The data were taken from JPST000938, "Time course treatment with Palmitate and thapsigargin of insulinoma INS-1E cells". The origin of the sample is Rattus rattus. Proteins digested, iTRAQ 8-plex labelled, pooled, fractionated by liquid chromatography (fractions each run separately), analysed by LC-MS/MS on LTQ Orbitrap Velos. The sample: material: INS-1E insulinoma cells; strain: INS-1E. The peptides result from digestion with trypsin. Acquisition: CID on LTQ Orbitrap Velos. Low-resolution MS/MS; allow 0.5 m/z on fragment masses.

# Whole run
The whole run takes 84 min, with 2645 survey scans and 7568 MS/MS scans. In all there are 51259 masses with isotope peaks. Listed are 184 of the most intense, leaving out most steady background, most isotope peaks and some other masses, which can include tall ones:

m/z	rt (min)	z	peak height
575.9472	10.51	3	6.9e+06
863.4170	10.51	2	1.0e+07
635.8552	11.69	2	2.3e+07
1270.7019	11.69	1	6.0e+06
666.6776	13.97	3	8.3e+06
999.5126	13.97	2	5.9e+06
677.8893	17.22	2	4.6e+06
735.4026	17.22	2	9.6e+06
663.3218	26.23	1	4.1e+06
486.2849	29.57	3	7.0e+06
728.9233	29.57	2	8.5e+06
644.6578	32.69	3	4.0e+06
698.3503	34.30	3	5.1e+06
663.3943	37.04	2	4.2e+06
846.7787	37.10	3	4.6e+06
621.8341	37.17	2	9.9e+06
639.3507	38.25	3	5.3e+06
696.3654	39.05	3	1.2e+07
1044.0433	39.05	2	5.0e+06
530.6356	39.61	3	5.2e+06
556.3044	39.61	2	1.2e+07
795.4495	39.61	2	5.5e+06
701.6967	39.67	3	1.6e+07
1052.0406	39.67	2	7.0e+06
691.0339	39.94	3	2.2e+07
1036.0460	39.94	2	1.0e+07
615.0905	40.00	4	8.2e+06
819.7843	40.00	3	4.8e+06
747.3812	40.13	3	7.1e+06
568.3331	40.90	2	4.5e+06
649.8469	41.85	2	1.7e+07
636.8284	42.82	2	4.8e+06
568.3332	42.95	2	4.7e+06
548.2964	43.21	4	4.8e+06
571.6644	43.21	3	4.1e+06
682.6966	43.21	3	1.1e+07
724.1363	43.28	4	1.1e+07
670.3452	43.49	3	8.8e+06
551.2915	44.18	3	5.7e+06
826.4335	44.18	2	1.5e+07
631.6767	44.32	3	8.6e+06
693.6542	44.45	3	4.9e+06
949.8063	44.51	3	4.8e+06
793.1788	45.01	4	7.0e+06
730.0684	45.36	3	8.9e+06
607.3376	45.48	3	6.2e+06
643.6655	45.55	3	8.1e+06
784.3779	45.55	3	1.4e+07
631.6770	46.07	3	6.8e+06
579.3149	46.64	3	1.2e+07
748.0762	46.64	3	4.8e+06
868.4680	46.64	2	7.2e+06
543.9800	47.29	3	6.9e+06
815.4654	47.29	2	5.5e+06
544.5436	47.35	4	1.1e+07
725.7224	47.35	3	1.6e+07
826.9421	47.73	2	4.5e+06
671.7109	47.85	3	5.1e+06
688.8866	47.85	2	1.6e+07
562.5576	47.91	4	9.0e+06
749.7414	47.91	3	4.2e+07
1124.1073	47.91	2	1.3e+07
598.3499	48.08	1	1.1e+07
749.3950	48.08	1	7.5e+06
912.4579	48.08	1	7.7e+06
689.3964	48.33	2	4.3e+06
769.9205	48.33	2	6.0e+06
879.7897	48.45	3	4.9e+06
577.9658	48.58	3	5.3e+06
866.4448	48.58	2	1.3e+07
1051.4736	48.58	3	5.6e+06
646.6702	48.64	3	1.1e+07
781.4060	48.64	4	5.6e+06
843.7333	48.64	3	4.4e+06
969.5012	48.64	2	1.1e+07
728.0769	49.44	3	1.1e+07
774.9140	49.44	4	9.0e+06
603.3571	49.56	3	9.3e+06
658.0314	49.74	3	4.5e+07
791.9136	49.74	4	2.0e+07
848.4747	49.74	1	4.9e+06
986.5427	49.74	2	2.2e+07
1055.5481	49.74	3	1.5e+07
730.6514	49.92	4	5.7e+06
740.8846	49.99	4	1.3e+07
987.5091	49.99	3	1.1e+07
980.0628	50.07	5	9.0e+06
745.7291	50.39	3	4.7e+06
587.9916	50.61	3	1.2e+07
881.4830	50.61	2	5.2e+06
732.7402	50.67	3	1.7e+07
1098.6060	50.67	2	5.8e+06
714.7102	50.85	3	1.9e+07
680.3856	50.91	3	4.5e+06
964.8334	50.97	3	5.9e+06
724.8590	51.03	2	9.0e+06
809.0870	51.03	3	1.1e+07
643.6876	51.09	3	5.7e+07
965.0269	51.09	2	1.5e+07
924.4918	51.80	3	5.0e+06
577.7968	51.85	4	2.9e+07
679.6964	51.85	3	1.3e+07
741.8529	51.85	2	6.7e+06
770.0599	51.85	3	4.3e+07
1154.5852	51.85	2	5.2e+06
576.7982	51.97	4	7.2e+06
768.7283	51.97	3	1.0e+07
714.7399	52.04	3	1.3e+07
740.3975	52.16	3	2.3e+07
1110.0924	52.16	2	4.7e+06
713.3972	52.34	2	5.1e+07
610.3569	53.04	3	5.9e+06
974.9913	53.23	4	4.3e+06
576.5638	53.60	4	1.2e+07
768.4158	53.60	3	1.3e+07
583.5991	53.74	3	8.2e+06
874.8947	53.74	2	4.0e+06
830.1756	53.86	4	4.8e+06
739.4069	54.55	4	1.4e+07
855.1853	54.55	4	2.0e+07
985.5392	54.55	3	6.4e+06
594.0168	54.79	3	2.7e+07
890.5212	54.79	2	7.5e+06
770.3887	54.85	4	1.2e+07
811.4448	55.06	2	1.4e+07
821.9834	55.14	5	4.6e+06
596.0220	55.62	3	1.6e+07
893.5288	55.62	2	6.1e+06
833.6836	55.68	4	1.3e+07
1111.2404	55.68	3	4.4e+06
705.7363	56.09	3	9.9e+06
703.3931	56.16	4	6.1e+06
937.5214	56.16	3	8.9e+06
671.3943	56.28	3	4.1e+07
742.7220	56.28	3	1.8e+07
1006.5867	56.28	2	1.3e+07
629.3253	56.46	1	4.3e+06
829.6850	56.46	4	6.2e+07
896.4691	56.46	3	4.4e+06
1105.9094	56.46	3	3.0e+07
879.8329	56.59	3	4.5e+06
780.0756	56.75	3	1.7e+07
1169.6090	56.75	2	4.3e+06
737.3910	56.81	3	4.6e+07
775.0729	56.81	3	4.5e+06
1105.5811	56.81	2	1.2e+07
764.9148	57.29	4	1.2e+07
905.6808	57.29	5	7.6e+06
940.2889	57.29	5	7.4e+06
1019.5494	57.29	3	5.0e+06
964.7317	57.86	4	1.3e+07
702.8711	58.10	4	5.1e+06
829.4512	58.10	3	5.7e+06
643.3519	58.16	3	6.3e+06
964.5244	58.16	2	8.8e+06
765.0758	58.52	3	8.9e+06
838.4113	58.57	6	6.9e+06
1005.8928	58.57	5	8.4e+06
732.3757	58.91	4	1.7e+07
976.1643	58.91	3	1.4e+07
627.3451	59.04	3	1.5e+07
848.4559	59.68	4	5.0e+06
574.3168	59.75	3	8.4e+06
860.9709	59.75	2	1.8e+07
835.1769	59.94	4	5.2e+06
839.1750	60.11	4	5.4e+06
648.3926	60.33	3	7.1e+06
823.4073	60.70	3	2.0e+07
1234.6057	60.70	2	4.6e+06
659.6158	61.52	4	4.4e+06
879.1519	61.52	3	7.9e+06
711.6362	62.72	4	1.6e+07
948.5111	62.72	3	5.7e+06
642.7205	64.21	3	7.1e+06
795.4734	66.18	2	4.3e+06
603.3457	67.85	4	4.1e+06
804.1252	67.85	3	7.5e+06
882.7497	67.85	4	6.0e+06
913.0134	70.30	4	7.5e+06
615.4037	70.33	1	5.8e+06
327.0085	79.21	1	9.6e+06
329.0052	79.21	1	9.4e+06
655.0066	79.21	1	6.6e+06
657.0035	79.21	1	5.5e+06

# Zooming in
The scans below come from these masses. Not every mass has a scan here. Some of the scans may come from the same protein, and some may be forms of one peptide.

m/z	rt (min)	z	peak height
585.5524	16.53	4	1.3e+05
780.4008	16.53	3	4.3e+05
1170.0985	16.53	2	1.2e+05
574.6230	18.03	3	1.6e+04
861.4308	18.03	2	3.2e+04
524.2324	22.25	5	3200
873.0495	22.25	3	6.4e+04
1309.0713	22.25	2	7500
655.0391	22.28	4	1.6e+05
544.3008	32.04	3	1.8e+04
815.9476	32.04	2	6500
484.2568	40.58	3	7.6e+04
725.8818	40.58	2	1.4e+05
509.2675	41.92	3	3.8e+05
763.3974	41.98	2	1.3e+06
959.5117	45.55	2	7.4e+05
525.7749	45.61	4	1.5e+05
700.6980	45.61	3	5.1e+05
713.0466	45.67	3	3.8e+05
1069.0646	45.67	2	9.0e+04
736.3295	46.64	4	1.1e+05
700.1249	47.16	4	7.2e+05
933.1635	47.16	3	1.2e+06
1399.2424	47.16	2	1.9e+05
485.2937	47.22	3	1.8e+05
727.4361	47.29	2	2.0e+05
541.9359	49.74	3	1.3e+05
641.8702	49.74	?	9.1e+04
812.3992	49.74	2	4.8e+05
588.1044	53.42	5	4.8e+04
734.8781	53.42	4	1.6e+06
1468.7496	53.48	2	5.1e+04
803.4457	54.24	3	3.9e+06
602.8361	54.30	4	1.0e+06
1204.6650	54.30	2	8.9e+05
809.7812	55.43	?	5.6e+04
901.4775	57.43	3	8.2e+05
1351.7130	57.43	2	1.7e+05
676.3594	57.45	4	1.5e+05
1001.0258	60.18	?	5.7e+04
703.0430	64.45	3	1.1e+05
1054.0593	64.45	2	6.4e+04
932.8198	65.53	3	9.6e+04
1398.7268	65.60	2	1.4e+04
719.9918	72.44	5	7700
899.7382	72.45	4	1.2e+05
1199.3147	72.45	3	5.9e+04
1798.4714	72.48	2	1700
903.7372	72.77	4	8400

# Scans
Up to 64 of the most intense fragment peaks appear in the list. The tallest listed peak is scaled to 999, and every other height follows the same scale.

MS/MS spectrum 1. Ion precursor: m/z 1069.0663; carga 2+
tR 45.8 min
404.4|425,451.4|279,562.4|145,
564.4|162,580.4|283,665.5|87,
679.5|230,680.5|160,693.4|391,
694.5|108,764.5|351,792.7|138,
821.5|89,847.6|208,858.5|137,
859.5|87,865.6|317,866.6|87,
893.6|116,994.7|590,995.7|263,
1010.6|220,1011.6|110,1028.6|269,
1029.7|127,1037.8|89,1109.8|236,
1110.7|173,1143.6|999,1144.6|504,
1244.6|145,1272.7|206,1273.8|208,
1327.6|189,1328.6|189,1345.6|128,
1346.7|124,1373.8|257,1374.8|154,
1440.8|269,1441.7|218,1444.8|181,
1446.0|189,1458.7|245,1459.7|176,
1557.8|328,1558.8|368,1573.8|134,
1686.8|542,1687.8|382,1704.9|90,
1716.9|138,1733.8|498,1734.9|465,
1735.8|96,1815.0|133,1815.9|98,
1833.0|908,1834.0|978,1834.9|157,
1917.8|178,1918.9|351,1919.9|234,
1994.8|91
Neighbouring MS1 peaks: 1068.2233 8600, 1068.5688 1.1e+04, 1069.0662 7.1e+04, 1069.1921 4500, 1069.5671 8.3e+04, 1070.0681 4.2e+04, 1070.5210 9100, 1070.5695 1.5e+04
Labelled peaks: [(404.4, "b1"), (451.4, "y1"), (562.4, "y2-H2O"), (564.4, "b2"), (580.4, "y2"), (665.5, "a3"), (679.5, "y3"), (693.4, "b3"), (694.5, "b3 isotope"), (764.5, "b4"), (792.7, "y4"), (847.6, "b5-H2O"), (865.6, "b5"), (866.6, "b5 isotope"), (893.6, "y5"), (994.7, "y6"), (995.7, "y6 isotope"), (1010.6, "b6-H2O"), (1011.6, "b6-H2O isotope"), (1028.6, "b6"), (1029.7, "b6 isotope"), (1109.8, "y7"), (1110.7, "y7 isotope"), (1143.6, "b7"), (1144.6, "b7 isotope"), (1244.6, "b8"), (1272.7, "y8"), (1273.8, "y8 isotope"), (1327.6, "b9-H2O"), (1345.6, "b9"), (1346.7, "b9 isotope"), (1373.8, "y9"), (1374.8, "y9 isotope"), (1440.8, "b10-H2O"), (1441.7, "b10-H2O isotope"), (1444.8, "y10"), (1446.0, "y10 isotope"), (1458.7, "b10"), (1459.7, "b10 isotope"), (1557.8, "b11"), (1558.8, "b11 isotope"), (1573.8, "y11"), (1686.8, "b12"), (1687.8, "b12 isotope"), (1716.9, "y12-NH3"), (1733.8, "y12"), (1734.9, "y12 isotope")]
Likeliest peptide: (+304.21)-VC(+57.02)EATYDTTLVEK(+304.21), 0.99

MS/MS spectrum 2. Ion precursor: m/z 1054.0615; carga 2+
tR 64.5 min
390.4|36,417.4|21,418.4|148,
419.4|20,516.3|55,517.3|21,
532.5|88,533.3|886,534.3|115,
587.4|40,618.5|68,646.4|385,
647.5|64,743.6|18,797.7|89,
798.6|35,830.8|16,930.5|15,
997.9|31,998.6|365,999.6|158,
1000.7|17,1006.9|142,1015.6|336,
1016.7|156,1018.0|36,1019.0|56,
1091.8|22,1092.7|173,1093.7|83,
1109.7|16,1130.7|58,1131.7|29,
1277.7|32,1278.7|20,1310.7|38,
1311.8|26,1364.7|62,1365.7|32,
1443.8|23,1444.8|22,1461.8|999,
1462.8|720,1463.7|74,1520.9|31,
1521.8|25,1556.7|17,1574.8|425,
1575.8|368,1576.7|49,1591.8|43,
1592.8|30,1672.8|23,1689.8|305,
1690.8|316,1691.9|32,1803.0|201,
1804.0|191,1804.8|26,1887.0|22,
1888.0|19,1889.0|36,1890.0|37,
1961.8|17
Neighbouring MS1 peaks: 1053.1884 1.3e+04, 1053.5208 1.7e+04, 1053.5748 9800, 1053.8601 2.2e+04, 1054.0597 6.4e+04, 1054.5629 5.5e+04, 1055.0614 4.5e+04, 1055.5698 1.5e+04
Labelled peaks: [(390.4, "a1"), (418.4, "b1"), (516.3, "y4"), (517.3, "y4 isotope"), (533.3, "b2"), (534.3, "b2 isotope"), (587.4, "y5"), (618.5, "a3"), (646.4, "b3"), (647.5, "b3 isotope"), (743.6, "b4"), (797.7, "y7"), (798.6, "y7 isotope"), (1015.6, "y8"), (1016.7, "y8 isotope"), (1092.7, "b7"), (1093.7, "b7 isotope"), (1130.7, "y9"), (1131.7, "y9 isotope"), (1277.7, "y10"), (1278.7, "y10 isotope"), (1310.7, "b8"), (1311.8, "b8 isotope"), (1364.7, "y11"), (1365.7, "y11 isotope"), (1443.8, "y12-H2O"), (1444.8, "y12-H2O isotope"), (1461.8, "y12"), (1462.8, "y12 isotope"), (1520.9, "b10"), (1521.8, "b10 isotope"), (1574.8, "y13"), (1575.8, "y13 isotope"), (1591.8, "b11"), (1592.8, "b11 isotope"), (1672.8, "y14-NH3"), (1689.8, "y14"), (1690.8, "y14 isotope")]
Likeliest peptide: (+304.21)-IDIPSFDW(+31.99)PIAPFPR, 0.90

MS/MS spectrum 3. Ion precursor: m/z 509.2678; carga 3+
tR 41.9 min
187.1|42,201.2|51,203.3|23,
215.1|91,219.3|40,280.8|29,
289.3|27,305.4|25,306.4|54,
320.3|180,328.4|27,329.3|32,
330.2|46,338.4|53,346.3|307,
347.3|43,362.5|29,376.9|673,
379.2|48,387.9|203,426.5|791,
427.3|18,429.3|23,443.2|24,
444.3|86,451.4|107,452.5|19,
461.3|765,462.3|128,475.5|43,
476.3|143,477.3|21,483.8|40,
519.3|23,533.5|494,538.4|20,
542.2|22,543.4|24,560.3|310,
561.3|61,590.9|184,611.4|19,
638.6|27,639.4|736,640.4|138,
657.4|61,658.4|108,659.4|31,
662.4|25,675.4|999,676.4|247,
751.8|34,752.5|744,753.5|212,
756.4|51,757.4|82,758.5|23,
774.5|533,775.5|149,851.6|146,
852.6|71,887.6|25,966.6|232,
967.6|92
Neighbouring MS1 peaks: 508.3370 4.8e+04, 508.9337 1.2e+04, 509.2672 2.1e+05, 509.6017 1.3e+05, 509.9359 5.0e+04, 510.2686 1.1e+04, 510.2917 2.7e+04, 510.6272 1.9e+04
Labelled peaks: [(280.8, "y5^2"), (289.3, "y2"), (320.3, "b3^2"), (338.4, "y6^2"), (346.3, "y3"), (376.9, "b4^2"), (387.9, "y7^2"), (426.5, "b5^2"), (443.2, "y4-H2O"), (444.3, "y8^2"), (461.3, "y4"), (462.3, "y4 isotope"), (476.3, "b2"), (477.3, "b2 isotope"), (483.8, "b6^2"), (533.5, "b7^2"), (543.4, "y5-NH3"), (560.3, "y5"), (561.3, "y5 isotope"), (590.9, "b8^2"), (611.4, "a3"), (639.4, "b3"), (640.4, "b3 isotope"), (657.4, "y6-H2O"), (658.4, "y6-NH3"), (659.4, "y6-NH3 isotope"), (675.4, "y6"), (752.5, "b4"), (753.5, "b4 isotope"), (756.4, "y7-H2O"), (757.4, "y7-NH3"), (758.5, "y7-NH3 isotope"), (774.5, "y7"), (775.5, "y7 isotope"), (851.6, "b5"), (852.6, "b5 isotope"), (887.6, "y8"), (966.6, "b6"), (967.6, "b6 isotope")]
Likeliest peptide: (+304.21)-GNYLVDVDGNR, 0.99

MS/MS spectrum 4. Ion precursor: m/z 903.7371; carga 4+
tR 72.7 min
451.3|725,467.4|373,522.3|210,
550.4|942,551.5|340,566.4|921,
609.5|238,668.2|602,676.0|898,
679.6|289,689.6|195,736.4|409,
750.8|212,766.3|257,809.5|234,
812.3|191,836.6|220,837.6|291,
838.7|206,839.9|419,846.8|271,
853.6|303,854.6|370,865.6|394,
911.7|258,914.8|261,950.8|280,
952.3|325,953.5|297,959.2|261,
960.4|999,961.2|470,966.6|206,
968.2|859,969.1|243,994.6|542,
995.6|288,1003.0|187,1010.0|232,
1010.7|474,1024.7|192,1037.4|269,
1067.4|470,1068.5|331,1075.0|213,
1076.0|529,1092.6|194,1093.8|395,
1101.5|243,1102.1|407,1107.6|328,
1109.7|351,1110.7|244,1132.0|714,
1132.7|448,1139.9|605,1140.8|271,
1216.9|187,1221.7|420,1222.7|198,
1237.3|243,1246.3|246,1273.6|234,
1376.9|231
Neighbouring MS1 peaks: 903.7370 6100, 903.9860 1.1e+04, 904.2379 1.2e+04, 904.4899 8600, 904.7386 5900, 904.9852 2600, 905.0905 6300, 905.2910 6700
Labelled peaks: none made
Likeliest peptide: unassigned

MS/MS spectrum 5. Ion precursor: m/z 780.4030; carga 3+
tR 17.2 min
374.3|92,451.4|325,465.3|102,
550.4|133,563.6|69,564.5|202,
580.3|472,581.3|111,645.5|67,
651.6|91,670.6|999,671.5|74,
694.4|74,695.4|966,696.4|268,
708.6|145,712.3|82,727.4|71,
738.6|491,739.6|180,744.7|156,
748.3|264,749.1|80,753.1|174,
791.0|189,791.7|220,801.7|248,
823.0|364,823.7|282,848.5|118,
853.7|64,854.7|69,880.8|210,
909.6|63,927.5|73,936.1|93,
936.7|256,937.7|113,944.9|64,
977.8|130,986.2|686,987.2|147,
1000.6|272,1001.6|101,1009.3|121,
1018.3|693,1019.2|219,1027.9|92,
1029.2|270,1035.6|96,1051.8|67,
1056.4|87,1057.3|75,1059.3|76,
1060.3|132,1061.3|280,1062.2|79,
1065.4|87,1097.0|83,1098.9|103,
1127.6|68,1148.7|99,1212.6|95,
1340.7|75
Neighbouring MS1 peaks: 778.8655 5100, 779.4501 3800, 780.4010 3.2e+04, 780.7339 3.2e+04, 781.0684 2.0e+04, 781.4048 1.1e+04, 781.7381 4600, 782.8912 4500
Labelled peaks: [(451.4, "y1"), (465.3, "b1"), (550.4, "y2"), (564.5, "b4^2"), (580.3, "b2"), (581.3, "b2 isotope"), (651.6, "y3"), (670.6, "b6^2"), (695.4, "b3"), (696.4, "b3 isotope"), (738.6, "y4"), (739.6, "y4 isotope"), (801.7, "b8^2"), (823.0, "y9^2"), (853.7, "y5"), (880.8, "y10^2"), (936.1, "b11-H2O^2"), (944.9, "b11^2"), (1000.6, "y6"), (1001.6, "y6 isotope"), (1127.6, "b4"), (1212.6, "y8")]
Likeliest peptide: (+304.21)-C(+57.02)DDK(+304.21)PDM(+15.99)DSTVK(+304.21), 0.99

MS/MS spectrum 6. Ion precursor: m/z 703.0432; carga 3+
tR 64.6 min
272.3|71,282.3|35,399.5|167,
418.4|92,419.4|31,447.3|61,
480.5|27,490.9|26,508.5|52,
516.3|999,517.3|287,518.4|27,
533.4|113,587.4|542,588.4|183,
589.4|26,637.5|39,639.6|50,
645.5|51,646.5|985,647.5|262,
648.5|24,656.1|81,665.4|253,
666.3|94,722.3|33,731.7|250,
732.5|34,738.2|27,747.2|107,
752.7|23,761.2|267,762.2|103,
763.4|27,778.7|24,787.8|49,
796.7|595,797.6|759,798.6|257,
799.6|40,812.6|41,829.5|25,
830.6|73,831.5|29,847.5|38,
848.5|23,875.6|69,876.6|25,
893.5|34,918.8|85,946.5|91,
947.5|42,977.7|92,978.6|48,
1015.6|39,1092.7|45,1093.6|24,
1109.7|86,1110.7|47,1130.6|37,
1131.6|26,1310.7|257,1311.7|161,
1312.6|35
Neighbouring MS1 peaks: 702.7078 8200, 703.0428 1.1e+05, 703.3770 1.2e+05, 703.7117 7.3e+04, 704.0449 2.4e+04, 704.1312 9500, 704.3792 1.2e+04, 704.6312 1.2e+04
The same neutral mass as scan 2, in a different charge state and at about the same time. Recurring here: that scan's b3, b7, b8, y4, y5, y7, y8 and y9.
Labelled peaks: [(272.3, "y2"), (399.5, "y7^2"), (418.4, "b1"), (508.5, "y8^2"), (516.3, "y4"), (517.3, "y4 isotope"), (533.4, "b2"), (587.4, "y5"), (588.4, "y5 isotope"), (639.6, "y10^2"), (646.5, "b3"), (647.5, "b3 isotope"), (656.1, "b8^2"), (731.7, "y12^2"), (761.2, "b10^2"), (796.7, "b11^2"), (797.6, "y7"), (798.6, "y7 isotope"), (812.6, "b5-H2O"), (830.6, "b5"), (831.5, "b5 isotope"), (918.8, "b13^2"), (977.7, "b6"), (978.6, "b6 isotope"), (1015.6, "y8"), (1092.7, "b7"), (1093.6, "b7 isotope"), (1130.6, "y9"), (1131.6, "y9 isotope"), (1310.7, "b8"), (1311.7, "b8 isotope")]
Likeliest peptide: (+304.21)-IDIPSFDW(+31.99)PIAPFPR, 0.90

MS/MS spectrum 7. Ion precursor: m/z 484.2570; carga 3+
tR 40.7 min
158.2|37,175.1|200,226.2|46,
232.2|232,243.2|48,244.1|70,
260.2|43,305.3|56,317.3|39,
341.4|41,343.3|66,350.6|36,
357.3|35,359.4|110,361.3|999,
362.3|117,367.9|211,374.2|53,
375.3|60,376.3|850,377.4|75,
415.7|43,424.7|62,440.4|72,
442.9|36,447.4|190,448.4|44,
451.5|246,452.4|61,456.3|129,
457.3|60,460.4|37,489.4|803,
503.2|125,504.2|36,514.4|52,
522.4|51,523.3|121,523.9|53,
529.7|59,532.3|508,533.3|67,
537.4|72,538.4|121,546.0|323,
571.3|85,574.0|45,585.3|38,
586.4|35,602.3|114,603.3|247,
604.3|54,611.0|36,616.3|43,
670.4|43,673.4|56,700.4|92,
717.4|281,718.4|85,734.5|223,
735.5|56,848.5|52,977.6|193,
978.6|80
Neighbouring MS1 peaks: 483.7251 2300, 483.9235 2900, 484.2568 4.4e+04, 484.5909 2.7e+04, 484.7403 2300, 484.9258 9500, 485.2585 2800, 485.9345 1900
Labelled peaks: [(175.1, "y1"), (232.2, "y2"), (343.3, "y3-H2O"), (359.4, "y6^2"), (361.3, "y3"), (362.3, "y3 isotope"), (367.9, "b4^2"), (376.3, "b1"), (377.4, "b1 isotope"), (447.4, "a2"), (456.3, "y4-H2O"), (460.4, "y7^2"), (489.4, "b6^2"), (514.4, "b3-H2O"), (532.3, "b3"), (533.3, "b3 isotope"), (538.4, "y9^2"), (546.0, "b7^2"), (603.3, "y5"), (604.3, "y5 isotope"), (700.4, "y6-NH3"), (717.4, "y6"), (718.4, "y6 isotope"), (734.5, "b4"), (735.5, "b4 isotope"), (848.5, "b5"), (977.6, "b6"), (978.6, "b6 isotope")]
Likeliest peptide: (+304.21)-AVGW(+15.99)NELEGR, 0.90

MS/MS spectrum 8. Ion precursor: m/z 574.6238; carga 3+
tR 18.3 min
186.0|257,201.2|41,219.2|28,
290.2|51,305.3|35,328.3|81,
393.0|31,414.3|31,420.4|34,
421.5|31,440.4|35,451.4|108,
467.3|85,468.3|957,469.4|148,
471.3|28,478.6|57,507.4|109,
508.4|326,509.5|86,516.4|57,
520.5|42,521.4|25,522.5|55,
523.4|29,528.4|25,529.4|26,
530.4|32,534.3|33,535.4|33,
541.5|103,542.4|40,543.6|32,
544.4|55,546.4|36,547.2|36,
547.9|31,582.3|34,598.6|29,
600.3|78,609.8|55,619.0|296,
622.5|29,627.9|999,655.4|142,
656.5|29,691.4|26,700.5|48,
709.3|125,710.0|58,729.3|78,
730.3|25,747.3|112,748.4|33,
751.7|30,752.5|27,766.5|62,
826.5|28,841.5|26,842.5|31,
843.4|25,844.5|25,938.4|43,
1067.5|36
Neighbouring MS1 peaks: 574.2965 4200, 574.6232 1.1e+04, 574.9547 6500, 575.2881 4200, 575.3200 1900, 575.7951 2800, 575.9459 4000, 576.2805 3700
Labelled peaks: [(328.3, "y3^2"), (451.4, "y1"), (468.3, "b1"), (469.4, "b1 isotope"), (507.4, "y7^2"), (508.4, "y2"), (509.5, "y2 isotope"), (534.3, "b8^2"), (619.0, "y10-H2O^2"), (622.5, "b3"), (627.9, "y10^2"), (655.4, "y3"), (656.5, "y3 isotope"), (691.4, "b4-H2O"), (709.3, "b4"), (841.5, "y5"), (938.4, "b7"), (1067.5, "b8")]
Likeliest peptide: (+304.21)-YPGSGDGEM(+15.99)GK(+304.21), 0.99

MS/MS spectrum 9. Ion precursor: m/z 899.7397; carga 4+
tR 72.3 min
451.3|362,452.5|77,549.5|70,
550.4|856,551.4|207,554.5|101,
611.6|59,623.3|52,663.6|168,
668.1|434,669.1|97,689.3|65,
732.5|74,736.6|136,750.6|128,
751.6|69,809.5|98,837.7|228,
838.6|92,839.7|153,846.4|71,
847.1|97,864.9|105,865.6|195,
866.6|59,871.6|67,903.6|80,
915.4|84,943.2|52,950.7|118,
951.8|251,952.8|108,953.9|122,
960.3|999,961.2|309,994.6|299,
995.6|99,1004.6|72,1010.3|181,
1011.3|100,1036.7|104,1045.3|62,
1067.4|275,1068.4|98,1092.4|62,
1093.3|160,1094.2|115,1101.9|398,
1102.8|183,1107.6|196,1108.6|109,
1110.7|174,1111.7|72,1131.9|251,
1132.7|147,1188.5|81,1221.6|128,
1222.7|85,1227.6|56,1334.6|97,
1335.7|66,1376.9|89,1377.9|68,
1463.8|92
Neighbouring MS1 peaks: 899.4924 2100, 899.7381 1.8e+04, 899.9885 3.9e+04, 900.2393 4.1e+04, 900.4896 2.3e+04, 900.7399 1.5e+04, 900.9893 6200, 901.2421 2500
Labelled peaks: [(451.3, "y1"), (452.5, "y1 isotope"), (550.4, "y2"), (551.4, "y2 isotope"), (623.3, "b3"), (663.6, "y3"), (668.1, "b9^2"), (689.3, "y10^2"), (736.6, "b4"), (750.6, "y4"), (751.6, "y4 isotope"), (837.7, "y5"), (838.6, "y5 isotope"), (839.7, "y13^2"), (865.6, "b5"), (866.6, "b5 isotope"), (903.6, "b13^2"), (950.7, "y6"), (960.3, "b14^2"), (994.6, "b6"), (995.6, "b6 isotope"), (1010.3, "y16^2"), (1045.3, "b16-H2O^2"), (1067.4, "y17^2"), (1101.9, "b17-H2O^2"), (1107.6, "b7"), (1108.6, "b7 isotope"), (1110.7, "b17^2"), (1131.9, "y18^2"), (1188.5, "y19^2"), (1221.6, "b8"), (1222.7, "b8 isotope"), (1334.6, "b9"), (1335.7, "b9 isotope"), (1376.9, "y10"), (1377.9, "y10 isotope"), (1463.8, "b10")]
Likeliest peptide: (+304.21)-C(+57.02)SALEELNLENNNISTLPESLLSSLVK(+304.21), 0.99

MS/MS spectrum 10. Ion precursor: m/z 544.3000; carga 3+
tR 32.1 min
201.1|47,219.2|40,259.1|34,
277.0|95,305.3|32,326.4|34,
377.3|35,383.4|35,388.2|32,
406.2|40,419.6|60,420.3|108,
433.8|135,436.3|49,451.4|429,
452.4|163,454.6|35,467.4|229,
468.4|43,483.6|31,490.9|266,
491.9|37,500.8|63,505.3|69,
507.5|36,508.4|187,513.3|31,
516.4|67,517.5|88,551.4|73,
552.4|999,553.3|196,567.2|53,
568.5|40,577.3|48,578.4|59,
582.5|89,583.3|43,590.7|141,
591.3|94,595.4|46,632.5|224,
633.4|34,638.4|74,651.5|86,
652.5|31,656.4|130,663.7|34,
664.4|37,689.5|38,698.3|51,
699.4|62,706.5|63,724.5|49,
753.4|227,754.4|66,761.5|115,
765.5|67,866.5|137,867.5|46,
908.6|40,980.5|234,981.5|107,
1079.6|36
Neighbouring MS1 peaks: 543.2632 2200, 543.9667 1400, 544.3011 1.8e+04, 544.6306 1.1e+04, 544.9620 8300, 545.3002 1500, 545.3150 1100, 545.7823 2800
Labelled peaks: [(277.0, "y2^2"), (377.3, "b4^2"), (383.4, "y4^2"), (433.8, "b5^2"), (451.4, "y1"), (490.9, "b6^2"), (552.4, "y2"), (553.3, "y2 isotope"), (567.2, "b2"), (590.7, "y8^2 or b8^2"), (638.4, "b3"), (651.5, "y3"), (652.5, "y3 isotope"), (753.4, "b4"), (754.4, "b4 isotope"), (765.5, "y4"), (866.5, "b5"), (867.5, "b5 isotope"), (980.5, "b6"), (981.5, "b6 isotope"), (1079.6, "b7")]
Likeliest peptide: (+304.21)-M(+15.99)DADINVTK(+304.21), 0.99

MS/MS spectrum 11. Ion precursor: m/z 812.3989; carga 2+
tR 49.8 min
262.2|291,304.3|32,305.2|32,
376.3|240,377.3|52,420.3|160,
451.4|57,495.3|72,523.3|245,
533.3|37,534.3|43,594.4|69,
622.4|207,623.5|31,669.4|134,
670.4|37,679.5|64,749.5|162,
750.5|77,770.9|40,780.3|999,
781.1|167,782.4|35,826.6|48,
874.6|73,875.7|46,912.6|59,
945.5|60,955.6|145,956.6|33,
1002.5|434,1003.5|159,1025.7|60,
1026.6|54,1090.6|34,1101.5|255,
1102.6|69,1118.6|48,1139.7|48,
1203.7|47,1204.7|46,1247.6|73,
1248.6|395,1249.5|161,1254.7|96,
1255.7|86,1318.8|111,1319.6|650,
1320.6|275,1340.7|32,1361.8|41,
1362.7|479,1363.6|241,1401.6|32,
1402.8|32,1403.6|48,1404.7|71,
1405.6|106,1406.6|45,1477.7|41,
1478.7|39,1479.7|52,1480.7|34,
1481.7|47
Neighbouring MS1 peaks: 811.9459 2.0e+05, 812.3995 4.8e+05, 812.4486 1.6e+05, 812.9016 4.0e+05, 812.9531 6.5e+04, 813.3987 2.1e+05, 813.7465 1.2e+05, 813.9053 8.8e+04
Labelled peaks: [(262.2, "y2"), (376.3, "b1"), (495.3, "a2"), (523.3, "b2"), (594.4, "a3"), (622.4, "b3"), (623.5, "b3 isotope"), (669.4, "y5"), (670.4, "y5 isotope"), (679.5, "b4"), (826.6, "b5"), (945.5, "y7"), (955.6, "b6"), (956.6, "b6 isotope"), (1002.5, "y8"), (1003.5, "y8 isotope"), (1101.5, "y9"), (1102.6, "y9 isotope"), (1118.6, "b7"), (1247.6, "b8"), (1248.6, "y10"), (1249.5, "y10 isotope"), (1362.7, "b9"), (1363.6, "b9 isotope")]
Likeliest peptide: (+304.21)-AFVGFEYEDSR, 0.99

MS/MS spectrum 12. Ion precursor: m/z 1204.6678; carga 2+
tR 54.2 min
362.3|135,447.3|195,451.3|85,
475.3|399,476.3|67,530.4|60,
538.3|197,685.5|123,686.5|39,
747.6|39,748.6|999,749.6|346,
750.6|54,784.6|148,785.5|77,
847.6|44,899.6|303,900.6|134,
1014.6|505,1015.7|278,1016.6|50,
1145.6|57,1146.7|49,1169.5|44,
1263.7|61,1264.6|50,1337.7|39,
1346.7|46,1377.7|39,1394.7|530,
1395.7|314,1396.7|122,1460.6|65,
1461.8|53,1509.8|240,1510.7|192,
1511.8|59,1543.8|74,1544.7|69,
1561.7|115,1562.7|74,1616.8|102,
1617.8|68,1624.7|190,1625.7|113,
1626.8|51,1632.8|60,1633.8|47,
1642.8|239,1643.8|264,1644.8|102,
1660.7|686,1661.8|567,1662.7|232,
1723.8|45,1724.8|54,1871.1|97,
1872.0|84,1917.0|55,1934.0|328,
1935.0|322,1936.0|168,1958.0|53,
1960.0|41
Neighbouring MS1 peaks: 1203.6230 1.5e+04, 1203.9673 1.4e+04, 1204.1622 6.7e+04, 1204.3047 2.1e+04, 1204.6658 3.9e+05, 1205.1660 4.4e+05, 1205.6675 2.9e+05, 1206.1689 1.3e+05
Labelled peaks: [(362.3, "b1"), (447.3, "a2"), (451.3, "y1"), (475.3, "b2"), (476.3, "b2 isotope"), (538.3, "y2"), (685.5, "b4"), (686.5, "b4 isotope"), (748.6, "y4"), (749.6, "y4 isotope"), (784.6, "b5"), (785.5, "b5 isotope"), (847.6, "y5"), (899.6, "b6"), (900.6, "b6 isotope"), (1014.6, "b7"), (1015.7, "b7 isotope"), (1263.7, "y8-NH3"), (1264.6, "y8-NH3 isotope"), (1337.7, "y9"), (1346.7, "b10"), (1377.7, "y10-NH3"), (1394.7, "y10"), (1395.7, "y10 isotope"), (1460.6, "b11"), (1461.8, "b11 isotope"), (1509.8, "y11"), (1510.7, "y11 isotope"), (1543.8, "b12-H2O"), (1561.7, "b12"), (1562.7, "b12 isotope"), (1624.7, "y12"), (1625.7, "y12 isotope"), (1632.8, "a13"), (1642.8, "b13-H2O"), (1643.8, "b13-NH3"), (1644.8, "b13-NH3 isotope"), (1660.7, "b13"), (1661.8, "b13 isotope"), (1723.8, "y13"), (1724.8, "y13 isotope"), (1871.1, "b15"), (1872.0, "b15 isotope"), (1917.0, "y15-NH3"), (1934.0, "y15"), (1935.0, "y15 isotope"), (1958.0, "b16")]
Likeliest peptide: (+304.21)-GLPLVDDGGW(+31.99)NTVPISK(+304.21), 0.90

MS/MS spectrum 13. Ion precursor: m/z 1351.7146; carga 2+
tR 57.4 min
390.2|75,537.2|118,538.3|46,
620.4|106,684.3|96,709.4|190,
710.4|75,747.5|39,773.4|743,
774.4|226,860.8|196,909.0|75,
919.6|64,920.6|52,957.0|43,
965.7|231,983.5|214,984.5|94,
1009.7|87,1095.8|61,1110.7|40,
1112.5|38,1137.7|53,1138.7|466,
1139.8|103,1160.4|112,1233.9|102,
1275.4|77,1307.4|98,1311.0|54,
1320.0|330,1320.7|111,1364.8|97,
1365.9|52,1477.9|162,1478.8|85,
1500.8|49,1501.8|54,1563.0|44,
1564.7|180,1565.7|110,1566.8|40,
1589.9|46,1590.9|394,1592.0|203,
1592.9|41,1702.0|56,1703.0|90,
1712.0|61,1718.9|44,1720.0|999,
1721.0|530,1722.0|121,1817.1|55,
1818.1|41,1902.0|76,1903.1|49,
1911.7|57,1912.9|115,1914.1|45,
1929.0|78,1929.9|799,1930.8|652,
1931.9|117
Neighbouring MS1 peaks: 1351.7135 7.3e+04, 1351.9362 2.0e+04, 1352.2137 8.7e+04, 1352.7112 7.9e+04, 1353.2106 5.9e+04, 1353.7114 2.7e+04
Labelled peaks: [(773.4, "y6"), (774.4, "y6 isotope"), (860.8, "b10^2"), (909.0, "b11^2"), (965.7, "b12^2"), (983.5, "y8"), (984.5, "y8 isotope"), (1009.7, "b4"), (1095.8, "b14^2"), (1110.7, "a5"), (1112.5, "y9"), (1138.7, "b5"), (1139.8, "b5 isotope"), (1160.4, "b15^2"), (1233.9, "b16^2"), (1307.4, "b17^2"), (1364.8, "b7"), (1365.9, "b7 isotope"), (1477.9, "b8"), (1478.8, "b8 isotope"), (1563.0, "a9"), (1564.7, "y13"), (1565.7, "y13 isotope"), (1590.9, "b9"), (1592.0, "b9 isotope"), (1702.0, "b10-H2O"), (1703.0, "b10-NH3"), (1720.0, "b10"), (1721.0, "b10 isotope"), (1817.1, "b11"), (1818.1, "b11 isotope"), (1902.0, "a12"), (1912.9, "b12-NH3"), (1914.1, "b12-NH3 isotope"), (1929.9, "b12"), (1930.8, "b12 isotope")]
Likeliest peptide: (+304.21)-TNGK(+304.21)EPELLEPIPYEFM(+15.99)A, 0.99

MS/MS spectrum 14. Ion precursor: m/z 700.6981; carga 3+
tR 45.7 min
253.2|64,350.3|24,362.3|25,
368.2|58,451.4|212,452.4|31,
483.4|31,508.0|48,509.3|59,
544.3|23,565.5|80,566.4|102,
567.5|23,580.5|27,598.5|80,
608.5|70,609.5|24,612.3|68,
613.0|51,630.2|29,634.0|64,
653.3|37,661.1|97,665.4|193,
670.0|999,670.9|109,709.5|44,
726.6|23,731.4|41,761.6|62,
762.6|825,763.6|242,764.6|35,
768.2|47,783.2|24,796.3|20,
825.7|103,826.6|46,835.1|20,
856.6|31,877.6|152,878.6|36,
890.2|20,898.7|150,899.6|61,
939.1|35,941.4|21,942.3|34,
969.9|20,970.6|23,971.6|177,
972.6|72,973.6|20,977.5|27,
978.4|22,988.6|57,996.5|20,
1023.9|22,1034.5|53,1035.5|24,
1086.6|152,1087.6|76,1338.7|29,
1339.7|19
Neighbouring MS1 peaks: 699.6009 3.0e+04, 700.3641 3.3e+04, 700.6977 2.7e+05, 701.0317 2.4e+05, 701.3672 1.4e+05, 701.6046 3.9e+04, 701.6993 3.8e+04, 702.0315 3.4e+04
Labelled peaks: [(362.3, "b1"), (451.4, "y1"), (452.4, "y1 isotope"), (508.0, "y6^2"), (509.3, "b2"), (565.5, "y7^2"), (566.4, "y2"), (567.5, "y2 isotope"), (608.5, "b3"), (609.5, "b3 isotope"), (612.3, "b8^2"), (661.1, "b9-H2O^2"), (665.4, "y3"), (670.0, "b9^2"), (709.5, "b4"), (762.6, "y4"), (763.6, "y4 isotope"), (768.2, "b11^2"), (825.7, "b12^2"), (856.6, "b5"), (877.6, "y5"), (878.6, "y5 isotope"), (971.6, "b6"), (972.6, "b6 isotope"), (1086.6, "b7"), (1087.6, "b7 isotope"), (1338.7, "b9"), (1339.7, "b9 isotope")]
Likeliest peptide: (+304.21)-GFVTFDDHDPVDK(+304.21), 0.99

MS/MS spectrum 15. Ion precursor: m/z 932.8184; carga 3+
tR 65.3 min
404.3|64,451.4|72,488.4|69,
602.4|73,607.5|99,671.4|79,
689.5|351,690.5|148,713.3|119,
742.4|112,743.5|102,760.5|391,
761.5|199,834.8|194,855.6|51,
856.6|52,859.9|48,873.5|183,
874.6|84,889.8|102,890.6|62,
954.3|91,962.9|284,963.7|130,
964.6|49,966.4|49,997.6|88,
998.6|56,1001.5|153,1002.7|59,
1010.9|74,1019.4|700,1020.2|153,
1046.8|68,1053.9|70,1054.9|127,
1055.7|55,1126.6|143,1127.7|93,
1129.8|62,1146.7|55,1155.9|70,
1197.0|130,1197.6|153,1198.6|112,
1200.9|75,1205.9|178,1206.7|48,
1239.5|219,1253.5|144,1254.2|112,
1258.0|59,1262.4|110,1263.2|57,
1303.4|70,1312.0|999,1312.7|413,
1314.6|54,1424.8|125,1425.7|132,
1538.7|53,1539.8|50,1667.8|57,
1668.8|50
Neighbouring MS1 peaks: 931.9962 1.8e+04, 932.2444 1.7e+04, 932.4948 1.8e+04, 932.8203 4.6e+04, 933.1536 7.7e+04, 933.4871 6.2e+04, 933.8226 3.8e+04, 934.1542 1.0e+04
Labelled peaks: [(404.3, "b1"), (488.4, "y4"), (602.4, "y5"), (671.4, "y6-H2O"), (689.5, "y6"), (690.5, "y6 isotope"), (742.4, "y7-H2O"), (760.5, "y7"), (761.5, "y7 isotope"), (834.8, "b11^2"), (855.6, "y8-H2O"), (873.5, "y8"), (874.6, "y8 isotope"), (962.9, "b13^2"), (997.6, "b5"), (998.6, "b5 isotope"), (1001.5, "y9"), (1002.7, "y9 isotope"), (1019.4, "b14^2"), (1054.9, "b15^2"), (1126.6, "b6"), (1127.7, "b6 isotope"), (1129.8, "y10"), (1197.6, "b7"), (1198.6, "b7 isotope"), (1205.9, "b18^2"), (1253.5, "b19-H2O^2"), (1262.4, "b19^2"), (1312.0, "b20^2"), (1424.8, "b9"), (1425.7, "b9 isotope"), (1538.7, "b10"), (1539.8, "b10 isotope"), (1667.8, "b11"), (1668.8, "b11 isotope")]
Likeliest peptide: (+304.21)-VFDW(+31.99)IEANLNEQQIASNTLVR, 0.85

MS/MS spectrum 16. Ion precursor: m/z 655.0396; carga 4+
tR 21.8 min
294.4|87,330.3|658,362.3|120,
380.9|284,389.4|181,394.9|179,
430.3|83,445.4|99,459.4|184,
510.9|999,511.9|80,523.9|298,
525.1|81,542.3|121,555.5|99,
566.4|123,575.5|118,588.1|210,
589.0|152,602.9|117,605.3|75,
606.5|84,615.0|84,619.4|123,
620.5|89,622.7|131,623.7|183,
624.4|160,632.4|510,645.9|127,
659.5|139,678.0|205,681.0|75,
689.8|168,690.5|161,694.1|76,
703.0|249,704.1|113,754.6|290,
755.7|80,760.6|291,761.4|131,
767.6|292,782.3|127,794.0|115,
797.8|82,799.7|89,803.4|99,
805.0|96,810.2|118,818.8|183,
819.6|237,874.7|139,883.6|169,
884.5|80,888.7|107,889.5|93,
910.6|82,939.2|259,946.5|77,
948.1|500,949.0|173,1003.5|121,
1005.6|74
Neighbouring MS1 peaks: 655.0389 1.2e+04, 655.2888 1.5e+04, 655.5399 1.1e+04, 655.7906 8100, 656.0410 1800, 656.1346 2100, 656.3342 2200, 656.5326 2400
Labelled peaks: [(362.3, "b3^2"), (389.4, "y5^2"), (430.3, "y3"), (510.9, "y8^2"), (542.3, "y4-NH3"), (575.5, "y9^2"), (632.4, "y10^2 or y15^3"), (678.0, "b8^2"), (681.0, "y11-H2O^2"), (689.8, "y11^2"), (754.6, "y12^2"), (799.7, "b10^2"), (818.8, "y13^2 or b11-H2O^2"), (883.6, "y14^2"), (946.5, "y7-NH3"), (948.1, "y15^2"), (1003.5, "y8-NH3"), (1005.6, "y16^2")]
Likeliest peptide: (+304.21)-RM(+15.99)DEEEEDNEGGEW(+31.99)ERVR, 0.85

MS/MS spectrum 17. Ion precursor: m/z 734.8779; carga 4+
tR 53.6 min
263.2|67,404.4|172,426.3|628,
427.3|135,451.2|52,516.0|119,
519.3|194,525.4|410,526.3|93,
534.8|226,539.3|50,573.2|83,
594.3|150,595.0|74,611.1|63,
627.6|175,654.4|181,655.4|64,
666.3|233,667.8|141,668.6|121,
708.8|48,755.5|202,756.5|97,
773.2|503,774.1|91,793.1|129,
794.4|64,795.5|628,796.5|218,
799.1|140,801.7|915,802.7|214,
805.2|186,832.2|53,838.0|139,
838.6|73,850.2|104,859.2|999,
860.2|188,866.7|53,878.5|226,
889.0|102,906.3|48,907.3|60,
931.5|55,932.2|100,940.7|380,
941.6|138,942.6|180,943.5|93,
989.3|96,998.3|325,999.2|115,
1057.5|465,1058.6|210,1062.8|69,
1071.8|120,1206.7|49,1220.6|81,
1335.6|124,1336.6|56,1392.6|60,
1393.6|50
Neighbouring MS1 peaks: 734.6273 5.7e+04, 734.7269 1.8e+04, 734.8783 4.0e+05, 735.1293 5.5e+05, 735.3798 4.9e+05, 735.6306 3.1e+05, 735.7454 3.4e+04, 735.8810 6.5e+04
Labelled peaks: [(263.2, "y5^2"), (404.4, "b1"), (426.3, "y4"), (427.3, "y4 isotope"), (516.0, "y11^3"), (519.3, "b2"), (525.4, "y5"), (526.3, "y5 isotope"), (534.8, "y12^3"), (573.2, "y13^3"), (594.3, "y8^2"), (627.6, "y14^3"), (654.4, "y6"), (655.4, "y6 isotope"), (755.5, "y7"), (756.5, "y7 isotope"), (773.2, "y11^2"), (795.5, "b4"), (796.5, "b4 isotope"), (801.7, "y12^2"), (850.2, "y13-H2O^2"), (859.2, "y13^2"), (931.5, "y14-H2O^2"), (940.7, "y14^2"), (942.6, "b5"), (943.5, "b5 isotope"), (989.3, "y15-H2O^2"), (998.3, "y15^2"), (1057.5, "b6"), (1058.6, "b6 isotope"), (1071.8, "y16^2"), (1206.7, "b15^2"), (1220.6, "b7"), (1335.6, "b8"), (1336.6, "b8 isotope"), (1392.6, "b9"), (1393.6, "b9 isotope")]
Likeliest peptide: (+304.21)-VDFEFDYDGPLM(+15.99)K(+304.21)TEVPGPR, 0.99

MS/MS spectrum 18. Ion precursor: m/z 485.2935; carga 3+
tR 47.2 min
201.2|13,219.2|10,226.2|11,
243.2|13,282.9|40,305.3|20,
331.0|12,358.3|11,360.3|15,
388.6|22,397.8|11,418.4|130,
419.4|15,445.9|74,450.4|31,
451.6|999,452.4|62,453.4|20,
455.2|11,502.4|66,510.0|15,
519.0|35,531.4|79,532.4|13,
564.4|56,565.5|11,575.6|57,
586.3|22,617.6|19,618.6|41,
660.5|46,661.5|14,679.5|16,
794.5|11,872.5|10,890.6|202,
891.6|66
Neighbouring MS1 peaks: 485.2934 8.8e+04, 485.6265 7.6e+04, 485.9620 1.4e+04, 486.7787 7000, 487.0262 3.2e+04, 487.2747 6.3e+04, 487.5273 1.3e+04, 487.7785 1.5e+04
Labelled peaks: [(282.9, "y2^2"), (418.4, "b1"), (419.4, "b1 isotope"), (445.9, "b5^2"), (451.6, "y1"), (502.4, "b6^2"), (519.0, "y6^2"), (531.4, "b2"), (532.4, "b2 isotope"), (564.4, "y2"), (565.5, "y2 isotope"), (660.5, "b3"), (661.5, "b3 isotope"), (794.5, "y4"), (890.6, "b5"), (891.6, "b5 isotope")]
Likeliest peptide: (+304.21)-ILEDDLK(+304.21), 0.99

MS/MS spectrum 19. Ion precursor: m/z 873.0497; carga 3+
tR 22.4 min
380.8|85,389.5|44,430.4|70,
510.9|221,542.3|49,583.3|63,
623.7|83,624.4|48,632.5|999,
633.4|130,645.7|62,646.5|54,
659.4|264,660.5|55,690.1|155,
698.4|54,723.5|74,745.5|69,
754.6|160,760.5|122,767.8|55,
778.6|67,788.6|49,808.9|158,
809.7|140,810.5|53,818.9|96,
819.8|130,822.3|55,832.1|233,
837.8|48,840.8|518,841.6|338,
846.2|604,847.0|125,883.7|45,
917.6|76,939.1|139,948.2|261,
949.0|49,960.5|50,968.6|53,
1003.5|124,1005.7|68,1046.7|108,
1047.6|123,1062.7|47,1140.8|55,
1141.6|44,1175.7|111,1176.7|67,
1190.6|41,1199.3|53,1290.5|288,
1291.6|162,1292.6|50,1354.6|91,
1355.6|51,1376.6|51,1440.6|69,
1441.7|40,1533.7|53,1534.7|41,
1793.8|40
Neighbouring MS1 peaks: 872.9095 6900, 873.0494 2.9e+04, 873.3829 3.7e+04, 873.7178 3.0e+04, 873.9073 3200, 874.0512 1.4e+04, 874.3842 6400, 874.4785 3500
The same neutral mass as scan 16, at another charge. The peaks in common include that scan's y3, y5^2, y8^2, y11^2, y12^2, y14^2, y15^2 and y16^2.
Labelled peaks: [(389.5, "y5^2"), (430.4, "y3"), (510.9, "y8^2"), (542.3, "y4-NH3"), (623.7, "y10-H2O^2 or y10-NH3^2"), (632.5, "y10^2 or y15^3"), (690.1, "y11^2"), (723.5, "b3"), (754.6, "y12^2"), (760.5, "y5-NH3"), (818.9, "y13^2 or b11-H2O^2"), (883.7, "y14^2"), (939.1, "y15-H2O^2"), (948.2, "y15^2"), (1003.5, "y8-NH3"), (1005.7, "y16^2"), (1354.6, "b8"), (1355.6, "b8 isotope")]
Likeliest peptide: (+304.21)-RM(+15.99)DEEEEDNEGGEW(+31.99)ERVR, 0.85

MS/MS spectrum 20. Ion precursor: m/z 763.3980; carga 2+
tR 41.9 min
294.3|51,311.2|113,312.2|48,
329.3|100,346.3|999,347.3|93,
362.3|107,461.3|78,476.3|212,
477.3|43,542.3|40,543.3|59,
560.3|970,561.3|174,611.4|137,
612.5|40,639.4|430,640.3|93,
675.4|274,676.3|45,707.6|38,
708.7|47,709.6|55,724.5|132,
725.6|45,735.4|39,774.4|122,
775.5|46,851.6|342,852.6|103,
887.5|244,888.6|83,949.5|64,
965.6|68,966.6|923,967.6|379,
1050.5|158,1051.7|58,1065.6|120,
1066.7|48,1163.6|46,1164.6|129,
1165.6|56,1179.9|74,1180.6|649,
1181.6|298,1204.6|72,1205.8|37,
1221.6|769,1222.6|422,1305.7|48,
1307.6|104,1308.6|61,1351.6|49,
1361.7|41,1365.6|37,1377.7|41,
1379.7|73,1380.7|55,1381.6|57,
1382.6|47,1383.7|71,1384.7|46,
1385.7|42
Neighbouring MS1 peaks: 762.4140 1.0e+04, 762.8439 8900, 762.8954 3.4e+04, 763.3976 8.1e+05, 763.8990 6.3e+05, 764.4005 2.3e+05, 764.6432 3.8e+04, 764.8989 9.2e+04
Same neutral mass as scan 3, at another charge and at about the same time. Recurring here: that scan's b5, b6, y3, y4, y5, y6, y7 and y8.
Labelled peaks: [(329.3, "y3-NH3 or y6-H2O^2"), (346.3, "y3"), (362.3, "b1"), (461.3, "y4"), (476.3, "b2"), (477.3, "b2 isotope"), (542.3, "y5-H2O"), (543.3, "y5-NH3"), (560.3, "y5"), (561.3, "y5 isotope"), (611.4, "a3"), (639.4, "b3"), (640.3, "b3 isotope"), (675.4, "y6"), (676.3, "y6 isotope"), (724.5, "a4"), (735.4, "b4-NH3"), (774.4, "y7"), (775.5, "y7 isotope"), (851.6, "b5"), (852.6, "b5 isotope"), (887.5, "y8"), (888.6, "y8 isotope"), (949.5, "b6-NH3"), (966.6, "b6"), (967.6, "b6 isotope"), (1050.5, "y9"), (1051.7, "y9 isotope"), (1065.6, "b7"), (1066.7, "b7 isotope"), (1163.6, "b8-NH3"), (1164.6, "y10"), (1165.6, "y10 isotope"), (1180.6, "b8"), (1181.6, "b8 isotope"), (1351.6, "b10")]
Likeliest peptide: (+304.21)-GNYLVDVDGNR, 0.99

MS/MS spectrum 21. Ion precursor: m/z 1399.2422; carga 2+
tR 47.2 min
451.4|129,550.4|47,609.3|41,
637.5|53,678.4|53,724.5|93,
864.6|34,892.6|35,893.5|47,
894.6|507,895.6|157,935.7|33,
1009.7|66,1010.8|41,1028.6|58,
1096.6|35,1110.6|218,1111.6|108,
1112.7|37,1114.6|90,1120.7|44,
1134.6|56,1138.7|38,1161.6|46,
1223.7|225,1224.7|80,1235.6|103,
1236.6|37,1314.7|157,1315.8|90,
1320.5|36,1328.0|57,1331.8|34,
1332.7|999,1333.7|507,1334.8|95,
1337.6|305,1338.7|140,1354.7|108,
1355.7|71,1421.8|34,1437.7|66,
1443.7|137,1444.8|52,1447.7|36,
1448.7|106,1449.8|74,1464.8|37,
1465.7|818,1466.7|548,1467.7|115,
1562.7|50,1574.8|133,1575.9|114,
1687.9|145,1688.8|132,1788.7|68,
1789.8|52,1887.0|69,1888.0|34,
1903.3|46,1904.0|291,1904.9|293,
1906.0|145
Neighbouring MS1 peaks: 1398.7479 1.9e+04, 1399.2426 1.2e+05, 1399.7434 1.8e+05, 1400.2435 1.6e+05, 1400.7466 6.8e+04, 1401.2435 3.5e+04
Labelled peaks: [(451.4, "y1"), (550.4, "y2"), (637.5, "y3"), (678.4, "b6"), (724.5, "y4"), (894.6, "y6"), (895.6, "y6 isotope"), (1009.7, "y7"), (1010.8, "y7 isotope"), (1110.6, "b7"), (1111.6, "b7 isotope"), (1120.7, "y8-H2O"), (1138.7, "y8"), (1223.7, "b8"), (1224.7, "b8 isotope"), (1235.6, "y9"), (1236.6, "y9 isotope"), (1314.7, "y10-H2O"), (1315.8, "y10-H2O isotope"), (1332.7, "y10"), (1333.7, "y10 isotope"), (1337.6, "b9"), (1338.7, "b9 isotope"), (1437.7, "a10"), (1443.7, "y11-NH3"), (1444.8, "y11-NH3 isotope"), (1447.7, "b10-H2O"), (1448.7, "b10-NH3"), (1449.8, "b10-NH3 isotope"), (1465.7, "b10"), (1466.7, "b10 isotope"), (1562.7, "b11"), (1574.8, "y12"), (1575.9, "y12 isotope"), (1687.9, "y13"), (1688.8, "y13 isotope"), (1887.0, "b14-NH3"), (1888.0, "b14-NH3 isotope"), (1904.0, "b14"), (1904.9, "b14 isotope")]
Likeliest peptide: (+42.01)-TGSNEFK(+304.21)LNQPPEDGISSVK(+304.21), 0.99

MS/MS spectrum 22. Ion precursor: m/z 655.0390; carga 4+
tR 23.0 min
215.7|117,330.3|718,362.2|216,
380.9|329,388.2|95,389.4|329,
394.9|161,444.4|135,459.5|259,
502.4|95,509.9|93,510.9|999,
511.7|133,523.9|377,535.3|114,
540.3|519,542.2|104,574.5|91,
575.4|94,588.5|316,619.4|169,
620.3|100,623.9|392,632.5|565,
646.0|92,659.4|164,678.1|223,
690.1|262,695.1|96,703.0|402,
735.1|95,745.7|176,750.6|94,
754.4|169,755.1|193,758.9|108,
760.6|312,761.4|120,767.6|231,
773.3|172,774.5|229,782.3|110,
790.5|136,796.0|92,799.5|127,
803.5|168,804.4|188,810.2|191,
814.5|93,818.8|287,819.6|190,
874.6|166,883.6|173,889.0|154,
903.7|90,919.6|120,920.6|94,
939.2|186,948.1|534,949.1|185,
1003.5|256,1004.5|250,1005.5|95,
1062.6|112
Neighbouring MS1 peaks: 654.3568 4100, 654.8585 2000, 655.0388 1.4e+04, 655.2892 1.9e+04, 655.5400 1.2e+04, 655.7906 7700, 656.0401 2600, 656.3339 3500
Same neutral mass as scan 19, at another charge. The peaks in common include scan 19's y5^2, y8^2, y11^2, y12^2, y14^2 and y15^2.
Labelled peaks: [(215.7, "y3^2"), (362.2, "b3^2"), (389.4, "y5^2"), (510.9, "y8^2"), (575.4, "y9^2"), (632.5, "y10^2 or y15^3"), (678.1, "b8^2"), (690.1, "y11^2"), (735.1, "b9^2"), (754.4, "y12^2"), (799.5, "b10^2"), (818.8, "y13^2 or b11-H2O^2"), (883.6, "y14^2"), (948.1, "y15^2")]
Likeliest peptide: (+304.21)-RM(+15.99)DEEEEDNEGGEW(+31.99)ERVR, 0.85

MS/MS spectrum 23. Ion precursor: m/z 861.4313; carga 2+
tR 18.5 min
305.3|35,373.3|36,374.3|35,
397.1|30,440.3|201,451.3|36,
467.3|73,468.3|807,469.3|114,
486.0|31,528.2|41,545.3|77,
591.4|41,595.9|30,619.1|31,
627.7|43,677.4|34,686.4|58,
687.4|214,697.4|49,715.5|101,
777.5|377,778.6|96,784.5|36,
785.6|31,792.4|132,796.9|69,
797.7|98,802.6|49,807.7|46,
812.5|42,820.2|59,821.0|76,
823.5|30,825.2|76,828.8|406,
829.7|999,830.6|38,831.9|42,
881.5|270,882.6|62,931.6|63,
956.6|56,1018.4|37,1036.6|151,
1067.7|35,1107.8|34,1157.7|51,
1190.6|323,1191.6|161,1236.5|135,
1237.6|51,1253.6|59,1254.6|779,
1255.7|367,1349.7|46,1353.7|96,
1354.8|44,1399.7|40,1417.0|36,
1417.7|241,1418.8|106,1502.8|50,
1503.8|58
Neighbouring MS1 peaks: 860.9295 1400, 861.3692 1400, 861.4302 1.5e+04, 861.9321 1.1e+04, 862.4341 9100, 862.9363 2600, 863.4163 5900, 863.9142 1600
Same neutral mass as scan 8, at another charge and at about the same time. The peaks in common include scan 8's b1, b8 and y1.
Labelled peaks: [(440.3, "a1"), (451.3, "y1"), (468.3, "b1"), (469.3, "b1 isotope"), (784.5, "y4"), (823.5, "y5-H2O"), (881.5, "b6"), (882.6, "b6 isotope"), (956.6, "y6"), (1067.7, "b8"), (1157.7, "y9"), (1236.5, "y10-H2O"), (1253.6, "b10-H2O"), (1254.6, "y10"), (1255.7, "y10 isotope")]
Likeliest peptide: (+304.21)-YPGSGDGEM(+15.99)GK(+304.21), 0.99

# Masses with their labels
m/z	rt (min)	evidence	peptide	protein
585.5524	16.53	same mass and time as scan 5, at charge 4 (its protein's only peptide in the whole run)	(+304.21)-C(+57.02)DDK(+304.21)PDM(+15.99)DSTVK(+304.21)	Elp1 (rests on one peptide)
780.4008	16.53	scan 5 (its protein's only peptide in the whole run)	(+304.21)-C(+57.02)DDK(+304.21)PDM(+15.99)DSTVK(+304.21)	Elp1 (rests on one peptide)
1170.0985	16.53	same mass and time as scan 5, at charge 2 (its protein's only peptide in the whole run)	(+304.21)-C(+57.02)DDK(+304.21)PDM(+15.99)DSTVK(+304.21)	Elp1 (rests on one peptide)
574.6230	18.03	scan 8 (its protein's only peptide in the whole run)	(+304.21)-YPGSGDGEM(+15.99)GK(+304.21)	Gmds (rests on one peptide)
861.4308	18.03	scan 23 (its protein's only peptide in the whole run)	(+304.21)-YPGSGDGEM(+15.99)GK(+304.21)	Gmds (rests on one peptide)
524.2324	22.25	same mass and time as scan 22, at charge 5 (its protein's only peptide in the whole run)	(+304.21)-RM(+15.99)DEEEEDNEGGEW(+31.99)ERVR	Eif3c (rests on one peptide)
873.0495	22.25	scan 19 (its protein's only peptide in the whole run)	(+304.21)-RM(+15.99)DEEEEDNEGGEW(+31.99)ERVR	Eif3c (rests on one peptide)
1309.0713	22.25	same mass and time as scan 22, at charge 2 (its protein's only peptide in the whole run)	(+304.21)-RM(+15.99)DEEEEDNEGGEW(+31.99)ERVR	Eif3c (rests on one peptide)
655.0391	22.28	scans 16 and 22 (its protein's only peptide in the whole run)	(+304.21)-RM(+15.99)DEEEEDNEGGEW(+31.99)ERVR	Eif3c (rests on one peptide)
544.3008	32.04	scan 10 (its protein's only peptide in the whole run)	(+304.21)-M(+15.99)DADINVTK(+304.21)	Fnbp1 (rests on one peptide)
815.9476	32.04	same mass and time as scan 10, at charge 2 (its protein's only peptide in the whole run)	(+304.21)-M(+15.99)DADINVTK(+304.21)	Fnbp1 (rests on one peptide)
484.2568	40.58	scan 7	(+304.21)-AVGW(+15.99)NELEGR	Pcbd1
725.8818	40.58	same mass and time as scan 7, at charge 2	(+304.21)-AVGW(+15.99)NELEGR	Pcbd1
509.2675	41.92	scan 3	(+304.21)-GNYLVDVDGNR	Abat
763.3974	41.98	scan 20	(+304.21)-GNYLVDVDGNR	Abat
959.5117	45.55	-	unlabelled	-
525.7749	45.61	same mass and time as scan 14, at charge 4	(+304.21)-GFVTFDDHDPVDK(+304.21)	Hnrnpa2b1
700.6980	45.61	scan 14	(+304.21)-GFVTFDDHDPVDK(+304.21)	Hnrnpa2b1
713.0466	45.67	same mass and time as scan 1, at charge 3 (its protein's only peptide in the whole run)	(+304.21)-VC(+57.02)EATYDTTLVEK(+304.21)	Ptp4a1 (rests on one peptide)
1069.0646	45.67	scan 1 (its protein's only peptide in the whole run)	(+304.21)-VC(+57.02)EATYDTTLVEK(+304.21)	Ptp4a1 (rests on one peptide)
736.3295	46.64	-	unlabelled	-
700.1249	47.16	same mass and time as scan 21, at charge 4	(+42.01)-TGSNEFK(+304.21)LNQPPEDGISSVK(+304.21)	Bub3
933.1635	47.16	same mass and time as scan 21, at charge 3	(+42.01)-TGSNEFK(+304.21)LNQPPEDGISSVK(+304.21)	Bub3
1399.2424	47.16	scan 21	(+42.01)-TGSNEFK(+304.21)LNQPPEDGISSVK(+304.21)	Bub3
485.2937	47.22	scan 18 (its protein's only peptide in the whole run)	(+304.21)-ILEDDLK(+304.21)	Abce1 (rests on one peptide)
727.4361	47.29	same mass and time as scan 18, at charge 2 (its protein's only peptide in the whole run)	(+304.21)-ILEDDLK(+304.21)	Abce1 (rests on one peptide)
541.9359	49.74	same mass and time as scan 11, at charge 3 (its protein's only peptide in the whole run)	(+304.21)-AFVGFEYEDSR	Smg8 (rests on one peptide)
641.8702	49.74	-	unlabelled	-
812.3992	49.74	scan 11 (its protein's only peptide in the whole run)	(+304.21)-AFVGFEYEDSR	Smg8 (rests on one peptide)
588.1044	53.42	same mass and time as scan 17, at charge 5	(+304.21)-VDFEFDYDGPLM(+15.99)K(+304.21)TEVPGPR	Abat
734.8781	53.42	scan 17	(+304.21)-VDFEFDYDGPLM(+15.99)K(+304.21)TEVPGPR	Abat
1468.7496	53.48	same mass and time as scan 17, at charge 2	(+304.21)-VDFEFDYDGPLM(+15.99)K(+304.21)TEVPGPR	Abat
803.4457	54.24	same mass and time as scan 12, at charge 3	(+304.21)-GLPLVDDGGW(+31.99)NTVPISK(+304.21)	Eif4g1
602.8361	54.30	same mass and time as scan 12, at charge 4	(+304.21)-GLPLVDDGGW(+31.99)NTVPISK(+304.21)	Eif4g1
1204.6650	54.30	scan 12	(+304.21)-GLPLVDDGGW(+31.99)NTVPISK(+304.21)	Eif4g1
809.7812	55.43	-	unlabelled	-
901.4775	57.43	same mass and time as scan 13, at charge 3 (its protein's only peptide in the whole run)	(+304.21)-TNGK(+304.21)EPELLEPIPYEFM(+15.99)A	Rpl21 (rests on one peptide)
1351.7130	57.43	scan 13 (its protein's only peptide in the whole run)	(+304.21)-TNGK(+304.21)EPELLEPIPYEFM(+15.99)A	Rpl21 (rests on one peptide)
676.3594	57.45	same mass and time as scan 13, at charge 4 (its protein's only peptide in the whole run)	(+304.21)-TNGK(+304.21)EPELLEPIPYEFM(+15.99)A	Rpl21 (rests on one peptide)
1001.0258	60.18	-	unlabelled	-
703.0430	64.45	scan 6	(+304.21)-IDIPSFDW(+31.99)PIAPFPR	Abat
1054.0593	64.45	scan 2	(+304.21)-IDIPSFDW(+31.99)PIAPFPR	Abat
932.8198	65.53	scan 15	(+304.21)-VFDW(+31.99)IEANLNEQQIASNTLVR	Eif4g1
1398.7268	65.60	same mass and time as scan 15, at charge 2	(+304.21)-VFDW(+31.99)IEANLNEQQIASNTLVR	Eif4g1
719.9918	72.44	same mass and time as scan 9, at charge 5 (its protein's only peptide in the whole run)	(+304.21)-C(+57.02)SALEELNLENNNISTLPESLLSSLVK(+304.21)	Shoc2 (rests on one peptide)
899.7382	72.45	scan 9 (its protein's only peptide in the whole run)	(+304.21)-C(+57.02)SALEELNLENNNISTLPESLLSSLVK(+304.21)	Shoc2 (rests on one peptide)
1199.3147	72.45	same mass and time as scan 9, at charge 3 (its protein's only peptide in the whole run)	(+304.21)-C(+57.02)SALEELNLENNNISTLPESLLSSLVK(+304.21)	Shoc2 (rests on one peptide)
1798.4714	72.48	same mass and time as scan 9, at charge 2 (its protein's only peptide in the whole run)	(+304.21)-C(+57.02)SALEELNLENNNISTLPESLLSSLVK(+304.21)	Shoc2 (rests on one peptide)
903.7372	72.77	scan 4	unlabelled	-

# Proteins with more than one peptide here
- Scans 2, 3, 6, 17 and 20: 3 peptides of 4-aminobutyrate aminotransferase, mitochondrial (Abat, P50554, Rattus norvegicus). These scans cover residues 35-54, 82-92 and 236-250 of its 500 residues.
- Scans 12 and 15: 2 peptides of Eukaryotic translation initiation factor 4 gamma 1 (Eif4g1, D3ZU13, Rattus norvegicus). These scans cover residues 1046-1062 and 1459-1479 of its 1599 residues.